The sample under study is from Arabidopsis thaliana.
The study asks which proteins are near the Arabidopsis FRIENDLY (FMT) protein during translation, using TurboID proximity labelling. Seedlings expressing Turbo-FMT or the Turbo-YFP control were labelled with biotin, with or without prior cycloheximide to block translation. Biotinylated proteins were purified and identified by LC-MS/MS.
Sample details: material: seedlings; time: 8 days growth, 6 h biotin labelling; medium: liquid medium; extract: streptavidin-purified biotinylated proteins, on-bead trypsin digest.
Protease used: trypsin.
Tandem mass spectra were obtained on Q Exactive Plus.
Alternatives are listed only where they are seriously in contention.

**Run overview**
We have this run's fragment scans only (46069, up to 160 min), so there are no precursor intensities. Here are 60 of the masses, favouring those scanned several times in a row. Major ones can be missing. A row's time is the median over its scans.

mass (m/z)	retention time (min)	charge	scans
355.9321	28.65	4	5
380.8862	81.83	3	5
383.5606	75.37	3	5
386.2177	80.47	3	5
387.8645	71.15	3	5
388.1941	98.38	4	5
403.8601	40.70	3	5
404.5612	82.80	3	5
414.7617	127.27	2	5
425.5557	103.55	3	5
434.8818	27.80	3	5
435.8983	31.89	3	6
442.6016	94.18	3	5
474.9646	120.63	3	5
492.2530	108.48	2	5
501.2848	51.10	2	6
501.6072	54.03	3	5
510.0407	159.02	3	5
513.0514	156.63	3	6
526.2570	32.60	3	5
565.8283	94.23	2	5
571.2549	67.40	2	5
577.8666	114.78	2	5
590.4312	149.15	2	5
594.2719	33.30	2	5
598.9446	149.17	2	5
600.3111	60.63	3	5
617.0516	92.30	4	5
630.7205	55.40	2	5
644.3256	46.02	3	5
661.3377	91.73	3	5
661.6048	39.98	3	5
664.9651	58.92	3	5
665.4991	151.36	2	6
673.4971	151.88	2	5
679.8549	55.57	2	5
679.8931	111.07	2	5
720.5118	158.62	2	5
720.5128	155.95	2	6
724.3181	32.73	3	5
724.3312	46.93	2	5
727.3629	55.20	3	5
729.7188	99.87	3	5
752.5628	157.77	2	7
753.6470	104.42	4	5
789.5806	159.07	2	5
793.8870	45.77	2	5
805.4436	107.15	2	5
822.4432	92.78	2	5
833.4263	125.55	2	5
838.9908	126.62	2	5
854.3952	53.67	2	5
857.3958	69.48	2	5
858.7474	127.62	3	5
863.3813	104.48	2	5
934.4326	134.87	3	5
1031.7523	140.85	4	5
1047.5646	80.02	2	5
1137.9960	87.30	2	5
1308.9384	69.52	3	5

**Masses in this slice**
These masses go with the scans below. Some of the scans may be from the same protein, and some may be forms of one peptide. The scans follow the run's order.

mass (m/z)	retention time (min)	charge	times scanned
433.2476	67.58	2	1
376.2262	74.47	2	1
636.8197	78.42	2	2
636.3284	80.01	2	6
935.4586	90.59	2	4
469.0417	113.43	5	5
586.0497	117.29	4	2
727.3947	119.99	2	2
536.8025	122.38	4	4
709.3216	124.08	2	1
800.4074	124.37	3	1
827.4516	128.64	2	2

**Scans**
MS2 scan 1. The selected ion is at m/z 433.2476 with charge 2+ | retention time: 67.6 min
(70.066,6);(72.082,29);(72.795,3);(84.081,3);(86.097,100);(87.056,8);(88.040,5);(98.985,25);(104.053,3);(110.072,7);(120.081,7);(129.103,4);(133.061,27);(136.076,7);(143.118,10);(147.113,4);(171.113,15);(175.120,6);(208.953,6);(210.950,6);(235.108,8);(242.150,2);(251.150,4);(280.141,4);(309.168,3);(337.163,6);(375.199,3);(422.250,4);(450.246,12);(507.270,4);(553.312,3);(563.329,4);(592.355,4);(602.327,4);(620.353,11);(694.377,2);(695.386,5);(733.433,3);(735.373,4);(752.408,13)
Putative peptide: LGAAHLGLN - confident
Source protein: Hsp70-Hsp90 organizing protein 1 (HOP1, Q9LNB6) (or a close relative)
Matched peaks: 86.097 = L/I immonium; 87.056 = N immonium; 110.072 = H immonium; 133.061 = y1; 143.118 = a2; 171.113 = b2; 242.150 = b3; 251.150 = internal HL; 280.141 = internal AAH; 337.163 = internal GAAH; 422.250 = a5; 450.246 = b5; 553.312 = y5; 563.329 = b6; 592.355 = a7; 620.353 = b7; 695.386 = y7; 733.433 = b8; 735.373 = y8-NH3; 752.408 = y8

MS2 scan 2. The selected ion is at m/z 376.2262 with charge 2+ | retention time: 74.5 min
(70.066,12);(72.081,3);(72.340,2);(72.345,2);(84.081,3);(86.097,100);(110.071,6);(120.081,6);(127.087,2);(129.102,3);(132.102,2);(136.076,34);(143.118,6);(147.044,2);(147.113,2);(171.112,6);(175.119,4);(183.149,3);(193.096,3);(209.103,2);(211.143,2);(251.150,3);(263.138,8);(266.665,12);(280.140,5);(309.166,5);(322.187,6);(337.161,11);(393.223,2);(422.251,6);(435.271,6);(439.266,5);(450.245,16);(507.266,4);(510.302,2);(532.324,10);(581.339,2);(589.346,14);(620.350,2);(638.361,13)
Compared with scan 1, the neutral mass is about 114.04 Da lighter. Recurring here: that scan's b2, b5 and b7. Moved by the same mass: that scan's y5 to 439.266 (y4 here), y7 to 581.339 (y6 here), y8 to 638.361 (y7 here).
Putative peptide: LGAAHLGL - confident
Source protein: Hsp70-Hsp90 organizing protein 1 (HOP1, Q9LNB6) (or a close relative)
Matched peaks: 86.097 = L/I immonium; 110.071 = H immonium; 132.102 = y1; 143.118 = a2; 171.112 = b2; 209.103 = internal AH; 251.150 = internal HL; 280.140 = internal AAH; 322.187 = internal AHL; 337.161 = internal GAAH; 393.223 = internal AAHL; 422.251 = a5; 439.266 = y4; 450.245 = b5; 510.302 = y5; 581.339 = y6; 620.350 = b7; 638.361 = y7

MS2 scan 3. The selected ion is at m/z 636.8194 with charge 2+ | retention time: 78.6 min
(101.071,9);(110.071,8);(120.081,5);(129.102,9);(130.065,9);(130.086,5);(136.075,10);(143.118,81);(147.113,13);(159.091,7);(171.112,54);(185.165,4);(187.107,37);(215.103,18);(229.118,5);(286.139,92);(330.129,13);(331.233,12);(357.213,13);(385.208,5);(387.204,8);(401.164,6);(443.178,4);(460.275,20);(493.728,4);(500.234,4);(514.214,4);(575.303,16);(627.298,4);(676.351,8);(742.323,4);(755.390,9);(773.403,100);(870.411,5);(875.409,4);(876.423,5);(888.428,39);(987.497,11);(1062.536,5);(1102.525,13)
Putative peptide: GLDVDPTN[+0.9840]EALK - confident
Source protein: Hsp70-Hsp90 organizing protein 1 (HOP1, Q9LNB6)
Matched peaks: 129.102 = y1-H2O; 130.086 = y1-NH3; 143.118 = a2; 147.113 = y1; 171.112 = b2; 187.107 = internal DV-CO; 215.103 = internal DV; 229.118 = internal LD; 286.139 = b3; 330.129 = internal DVD; 331.233 = y3; 357.213 = a4; 385.208 = b4; 387.204 = y7^2; 443.178 = internal PTN[+0.9840]E; 460.275 = y4; 500.234 = b5; 514.214 = internal PTN[+0.9840]EA; 575.303 = y5; 627.298 = internal PTN[+0.9840]EAL; 676.351 = y6; 755.390 = y7-H2O; 773.403 = y7; 870.411 = y8-H2O; 888.428 = y8; 987.497 = y9; 1102.525 = y10

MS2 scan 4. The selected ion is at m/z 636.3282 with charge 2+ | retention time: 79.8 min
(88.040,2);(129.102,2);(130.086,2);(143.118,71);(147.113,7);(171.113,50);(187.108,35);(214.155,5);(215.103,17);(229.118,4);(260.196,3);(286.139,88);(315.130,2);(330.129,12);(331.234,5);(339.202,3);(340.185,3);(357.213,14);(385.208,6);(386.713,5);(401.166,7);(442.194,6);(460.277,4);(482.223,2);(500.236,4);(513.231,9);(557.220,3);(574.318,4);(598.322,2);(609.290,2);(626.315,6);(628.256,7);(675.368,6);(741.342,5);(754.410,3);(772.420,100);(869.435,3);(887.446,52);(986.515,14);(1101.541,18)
Compared with scan 3, this peptide measures about 0.98 Da lighter. Shared peaks include scan 3's b2, b3, b4, b5, y1, y3 and y4. Moved by the same mass, divided by the ion's charge: scan 3's y5 to 574.318, y6 to 675.368, y7 to 772.420, y7^2 to 386.713, y8 to 887.446.
Putative peptide: GLDVDPTNEALK - confident
Source protein: Hsp70-Hsp90 organizing protein 1 (HOP1, Q9LNB6)
Matched peaks: 88.040 = D immonium; 129.102 = y1-H2O; 130.086 = y1-NH3; 143.118 = a2; 147.113 = y1; 171.113 = b2; 187.108 = internal DV-CO; 215.103 = internal DV; 229.118 = internal LD; 260.196 = y2; 286.139 = b3; 315.130 = internal NEA; 330.129 = internal DVD; 331.234 = y3; 357.213 = a4; 385.208 = b4; 386.713 = y7^2; 442.194 = internal PTNE; 460.277 = y4; 482.223 = b5-H2O; 500.236 = b5; 513.231 = internal PTNEA; 574.318 = y5; 626.315 = internal PTNEAL; 675.368 = y6; 754.410 = y7-H2O; 772.420 = y7; 869.435 = y8-H2O; 887.446 = y8; 986.515 = y9; 1101.541 = y10

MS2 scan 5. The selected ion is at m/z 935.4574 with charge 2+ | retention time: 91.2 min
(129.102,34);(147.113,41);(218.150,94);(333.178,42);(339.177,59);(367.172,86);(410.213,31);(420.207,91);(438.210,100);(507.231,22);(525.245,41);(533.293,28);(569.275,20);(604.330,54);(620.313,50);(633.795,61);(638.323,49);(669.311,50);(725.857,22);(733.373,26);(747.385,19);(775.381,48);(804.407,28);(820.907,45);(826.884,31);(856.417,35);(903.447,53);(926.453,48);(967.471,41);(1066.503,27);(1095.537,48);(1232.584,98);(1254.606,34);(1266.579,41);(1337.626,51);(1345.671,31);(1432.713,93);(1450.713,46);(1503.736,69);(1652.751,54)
Putative peptide: SAAHASLHQYAEALSDAK - confident
Source protein: Hsp70-Hsp90 organizing protein 1 (HOP1, Q9LNB6)
Matched peaks: 129.102 = y1-H2O; 147.113 = y1; 218.150 = y2; 333.178 = y3; 339.177 = a4; 367.172 = b4; 410.213 = a5; 420.207 = y4; 438.210 = b5; 507.231 = b6-H2O; 525.245 = b6; 533.293 = y5; 569.275 = b11^2; 604.330 = y6; 620.313 = b7-H2O; 633.795 = b12^2; 638.323 = b7; 669.311 = b13^2; 725.857 = b14^2; 733.373 = y7; 747.385 = a8; 775.381 = b8; 804.407 = y8; 820.907 = y15^2; 826.884 = b16^2; 856.417 = y16^2; 903.447 = b9; 926.453 = precursor-H2O^2; 967.471 = y9; 1066.503 = b10; 1095.537 = y10; 1232.584 = y11; 1266.579 = b12; 1337.626 = b13; 1345.671 = y12; 1432.713 = y13; 1450.713 = b14; 1503.736 = y14; 1652.751 = b16

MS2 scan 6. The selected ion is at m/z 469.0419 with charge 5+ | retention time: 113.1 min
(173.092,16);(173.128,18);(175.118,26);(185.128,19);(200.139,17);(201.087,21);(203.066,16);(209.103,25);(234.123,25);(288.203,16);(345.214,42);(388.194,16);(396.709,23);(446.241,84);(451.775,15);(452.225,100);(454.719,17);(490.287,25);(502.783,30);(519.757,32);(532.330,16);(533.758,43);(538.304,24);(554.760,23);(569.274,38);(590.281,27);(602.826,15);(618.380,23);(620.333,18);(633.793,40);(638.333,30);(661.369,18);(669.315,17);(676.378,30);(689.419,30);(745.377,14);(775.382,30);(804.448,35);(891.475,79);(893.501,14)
Against scan 5, the neutral mass is about 471.27 Da heavier. Shared peaks include that scan's b7, b8, b11^2, b12^2 and b13^2. Moved by the same mass: scan 5's y1 to 618.380 (y5 here), y2 to 689.419 (y6 here), y3 to 804.448 (y7 here), y4 to 891.475 (y8 here).
Putative peptide: SAAHASLHQYAEALSDAKETIK - confident
Source protein: Hsp70-Hsp90 organizing protein 1 (HOP1, Q9LNB6)
Matched peaks: 173.092 = internal AE-CO; 185.128 = internal AL; 200.139 = internal AK; 201.087 = internal AE; 203.066 = internal SD; 209.103 = internal AH; 345.214 = y6^2; 388.194 = b8^2; 446.241 = y8^2; 452.225 = b9^2; 490.287 = y4; 502.783 = y9^2; 533.758 = b10^2; 538.304 = y10^2; 569.274 = b11^2; 602.826 = y11^2; 618.380 = y5; 633.793 = b12^2; 638.333 = b7; 669.315 = b13^2; 689.419 = y6; 775.382 = b8; 804.448 = y7; 891.475 = y8

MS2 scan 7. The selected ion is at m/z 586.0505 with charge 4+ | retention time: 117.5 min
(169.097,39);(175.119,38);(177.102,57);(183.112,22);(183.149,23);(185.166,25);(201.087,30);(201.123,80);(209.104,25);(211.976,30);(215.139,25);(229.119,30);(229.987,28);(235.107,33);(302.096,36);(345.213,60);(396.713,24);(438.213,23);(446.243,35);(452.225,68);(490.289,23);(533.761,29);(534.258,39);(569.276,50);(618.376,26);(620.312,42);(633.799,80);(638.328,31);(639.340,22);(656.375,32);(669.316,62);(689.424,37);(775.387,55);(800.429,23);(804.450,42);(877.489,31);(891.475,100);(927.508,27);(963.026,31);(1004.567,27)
The same neutral mass as scan 6, in a different charge state, but 4 min later. Shared peaks include scan 6's b13^2, y4, y5, y6, y6^2, y7, y8 and y8^2.
Putative peptide: SAAHASLHQYAEALSDAKETIK - confident
Source protein: Hsp70-Hsp90 organizing protein 1 (HOP1, Q9LNB6)
Matched peaks: 183.112 = internal SL-H2O; 201.087 = internal AE; 201.123 = internal SL; 209.104 = internal AH; 215.139 = internal TI; 235.107 = internal YA; 345.213 = y6^2; 438.213 = b5; 446.243 = y8^2; 452.225 = b9^2; 490.289 = y4; 533.761 = b10^2; 569.276 = b11^2; 618.376 = y5; 620.312 = b7-H2O; 633.799 = b12^2; 638.328 = b7; 669.316 = b13^2; 689.424 = y6; 775.387 = b8; 804.450 = y7; 891.475 = y8; 1004.567 = y9

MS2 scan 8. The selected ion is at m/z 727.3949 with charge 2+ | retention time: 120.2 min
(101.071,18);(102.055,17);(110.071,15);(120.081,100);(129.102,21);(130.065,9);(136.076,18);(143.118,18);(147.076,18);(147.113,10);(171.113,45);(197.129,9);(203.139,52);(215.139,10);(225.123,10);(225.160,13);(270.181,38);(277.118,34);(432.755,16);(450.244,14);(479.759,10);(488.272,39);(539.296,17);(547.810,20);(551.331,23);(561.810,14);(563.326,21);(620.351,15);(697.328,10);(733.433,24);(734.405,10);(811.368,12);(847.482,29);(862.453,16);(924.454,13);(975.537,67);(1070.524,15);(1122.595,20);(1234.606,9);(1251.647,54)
Compared with scan 1, the neutral mass is about 588.29 Da heavier. The peaks in common include scan 1's b2, b5, b6, b7 and b8.
Putative peptide: LGAAHLGLNQFELA - confident
Source protein: Hsp70-Hsp90 organizing protein 1 (HOP1, Q9LNB6)
Matched peaks: 101.071 = Q immonium; 102.055 = E immonium; 110.071 = H immonium; 120.081 = F immonium; 143.118 = a2; 171.113 = b2; 203.139 = y2; 277.118 = internal FE; 450.244 = b5; 479.759 = b10-NH3^2; 488.272 = b10^2; 561.810 = b11^2; 563.326 = b6; 620.351 = b7; 733.433 = b8; 847.482 = b9; 975.537 = b10; 1122.595 = b11; 1251.647 = b12

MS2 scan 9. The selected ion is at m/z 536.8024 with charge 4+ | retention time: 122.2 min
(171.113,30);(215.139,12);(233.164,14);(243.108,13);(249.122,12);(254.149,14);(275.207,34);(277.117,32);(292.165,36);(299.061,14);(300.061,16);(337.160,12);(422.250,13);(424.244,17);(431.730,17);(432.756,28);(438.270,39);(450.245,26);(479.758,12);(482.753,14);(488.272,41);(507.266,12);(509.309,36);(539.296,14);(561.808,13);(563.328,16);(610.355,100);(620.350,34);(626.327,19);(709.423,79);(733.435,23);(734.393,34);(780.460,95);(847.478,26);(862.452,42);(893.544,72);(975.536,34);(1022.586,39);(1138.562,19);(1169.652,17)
Relative to scan 8, this peptide measures about 690.41 Da heavier. Shared peaks include that scan's b5, b6, b7, b8, b9, b10, b10^2 and b11^2. Moved by the same mass: that scan's y2 to 893.544 (y8 here).
Putative peptide: LGAAHLGLNQFELAVTAYKK - confident
Source protein: Hsp70-Hsp90 organizing protein 1 (HOP1, Q9LNB6)
Matched peaks: 171.113 = b2; 243.108 = internal NQ; 249.122 = internal FE-CO; 275.207 = y2; 277.117 = internal FE; 292.165 = internal YK; 337.160 = internal GAAH; 422.250 = a5; 424.244 = b9^2; 438.270 = y3; 450.245 = b5; 479.758 = b10-NH3^2; 488.272 = b10^2; 509.309 = y4; 561.808 = b11^2; 563.328 = b6; 610.355 = y5; 620.350 = b7; 626.327 = b12^2; 709.423 = y6; 733.435 = b8; 780.460 = y7; 847.478 = b9; 893.544 = y8; 975.536 = b10; 1022.586 = y9; 1169.652 = y10

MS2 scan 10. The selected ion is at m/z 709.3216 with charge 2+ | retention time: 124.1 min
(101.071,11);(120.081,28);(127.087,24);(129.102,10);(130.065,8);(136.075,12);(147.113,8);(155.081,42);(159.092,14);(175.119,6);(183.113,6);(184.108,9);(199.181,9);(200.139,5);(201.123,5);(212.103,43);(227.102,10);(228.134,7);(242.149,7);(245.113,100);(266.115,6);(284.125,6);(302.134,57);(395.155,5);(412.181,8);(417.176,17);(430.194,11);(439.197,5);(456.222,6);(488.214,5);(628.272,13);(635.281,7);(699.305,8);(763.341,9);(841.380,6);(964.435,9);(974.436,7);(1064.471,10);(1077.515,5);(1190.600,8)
Putative peptide: AAPNPFGDAFQGPE - probable
Source protein: Hsp70-Hsp90 organizing protein 1 (HOP1, Q9LNB6)
Matched peaks: 101.071 = Q immonium; 120.081 = F immonium; 127.087 = internal GP-CO; 155.081 = internal GP; 184.108 = internal PN-CO; 212.103 = internal PN; 227.102 = y2-H2O; 245.113 = y2; 284.125 = y3-H2O; 302.134 = y3; 412.181 = y4-H2O; 417.176 = internal PFGD; 430.194 = y4; 456.222 = internal PNPF; 488.214 = internal PFGDA; 628.272 = internal PNPFGD; 635.281 = internal PFGDAF; 841.380 = b9; 1064.471 = y10

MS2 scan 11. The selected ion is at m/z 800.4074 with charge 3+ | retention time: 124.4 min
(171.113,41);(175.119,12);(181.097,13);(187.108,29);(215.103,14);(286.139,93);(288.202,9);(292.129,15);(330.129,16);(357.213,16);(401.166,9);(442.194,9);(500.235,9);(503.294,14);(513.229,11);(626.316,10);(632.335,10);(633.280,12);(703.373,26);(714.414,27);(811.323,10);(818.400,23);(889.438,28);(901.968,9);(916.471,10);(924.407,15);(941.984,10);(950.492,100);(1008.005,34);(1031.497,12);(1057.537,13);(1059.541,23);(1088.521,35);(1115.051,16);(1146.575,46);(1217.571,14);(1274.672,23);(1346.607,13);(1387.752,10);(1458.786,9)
Compared with scan 4, this peptide measures about 1127.56 Da heavier. Shared peaks include that scan's b2, b3 and b5. Moved by the same mass, divided by the ion's charge: scan 4's y1 to 1274.672 (y13 here), y2 to 1387.752 (y14 here), y3 to 1458.786 (y15 here), y7^2 to 950.492 (y19^2 here).
Putative peptide: GLDVDPTNEALKSGLADAEASVAR - confident
Source protein: Hsp70-Hsp90 organizing protein 1 (HOP1, Q9LNB6)
Matched peaks: 171.113 = b2; 175.119 = y1; 187.108 = internal SV; 215.103 = internal DV; 286.139 = b3; 330.129 = internal DVD; 442.194 = internal PTNE; 500.235 = b5; 503.294 = y5; 513.229 = internal PTNEA; 626.316 = internal PTNEAL; 632.335 = y6; 703.373 = y7; 818.400 = y8; 889.438 = y9; 901.968 = y18^2; 941.984 = y19-NH3^2; 950.492 = y19^2; 1008.005 = y20^2; 1057.537 = y21^2; 1059.541 = y11; 1115.051 = y22^2; 1146.575 = y12; 1274.672 = y13; 1387.752 = y14; 1458.786 = y15

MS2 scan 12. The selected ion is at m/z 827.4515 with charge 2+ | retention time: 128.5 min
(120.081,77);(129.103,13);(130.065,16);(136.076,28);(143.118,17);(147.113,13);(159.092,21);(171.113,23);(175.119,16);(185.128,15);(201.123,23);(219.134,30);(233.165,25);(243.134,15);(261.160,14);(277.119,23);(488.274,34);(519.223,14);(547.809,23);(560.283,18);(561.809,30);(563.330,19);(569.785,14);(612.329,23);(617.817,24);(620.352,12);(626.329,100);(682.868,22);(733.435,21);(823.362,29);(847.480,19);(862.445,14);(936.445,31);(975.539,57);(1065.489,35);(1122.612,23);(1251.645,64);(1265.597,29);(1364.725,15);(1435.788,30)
Against scan 8, this peptide measures about 200.11 Da heavier. Recurring here: that scan's b7, b8, b9, b10, b10^2, b11, b11^2 and b12.
Putative peptide: LGAAHLGLNQFELAVT - confident
Source protein: Hsp70-Hsp90 organizing protein 1 (HOP1, Q9LNB6)
Matched peaks: 120.081 = F immonium; 143.118 = a2; 171.113 = b2; 185.128 = internal LA; 201.123 = y2-H2O; 219.134 = y2; 243.134 = internal EL; 277.119 = internal FE; 488.274 = b10^2; 519.223 = internal NQFE; 561.809 = b11^2; 563.330 = b6; 617.817 = b12-NH3^2; 620.352 = b7; 626.329 = b12^2; 682.868 = b13^2; 733.435 = b8; 847.480 = b9; 975.539 = b10; 1122.612 = b11; 1251.645 = b12; 1364.725 = b13; 1435.788 = b14

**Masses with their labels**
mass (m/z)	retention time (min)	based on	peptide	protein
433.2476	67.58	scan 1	LGAAHLGLN	HOP1 (or a close relative)
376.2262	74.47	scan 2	LGAAHLGL	HOP1 (or a close relative)
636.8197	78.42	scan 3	GLDVDPTN[+0.9840]EALK	HOP1
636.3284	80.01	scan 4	GLDVDPTNEALK	HOP1
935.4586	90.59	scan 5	SAAHASLHQYAEALSDAK	HOP1
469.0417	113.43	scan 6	SAAHASLHQYAEALSDAKETIK	HOP1
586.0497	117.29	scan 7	SAAHASLHQYAEALSDAKETIK	HOP1
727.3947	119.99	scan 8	LGAAHLGLNQFELA	HOP1
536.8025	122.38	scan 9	LGAAHLGLNQFELAVTAYKK	HOP1
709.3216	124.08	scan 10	AAPNPFGDAFQGPE	HOP1
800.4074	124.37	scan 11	GLDVDPTNEALKSGLADAEASVAR	HOP1
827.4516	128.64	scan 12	LGAAHLGLNQFELAVT	HOP1

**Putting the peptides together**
- Scans 1, 2, 3, 4, 5, 6, 7, 8, 9, 10, 11 and 12: 10 peptides of Hsp70-Hsp90 organizing protein 1 (HOP1, Q9LNB6). These scans cover residues 43-64, 76-119 and 122-135 of its 572 residues. 2 of the peptides could also come from a close relative.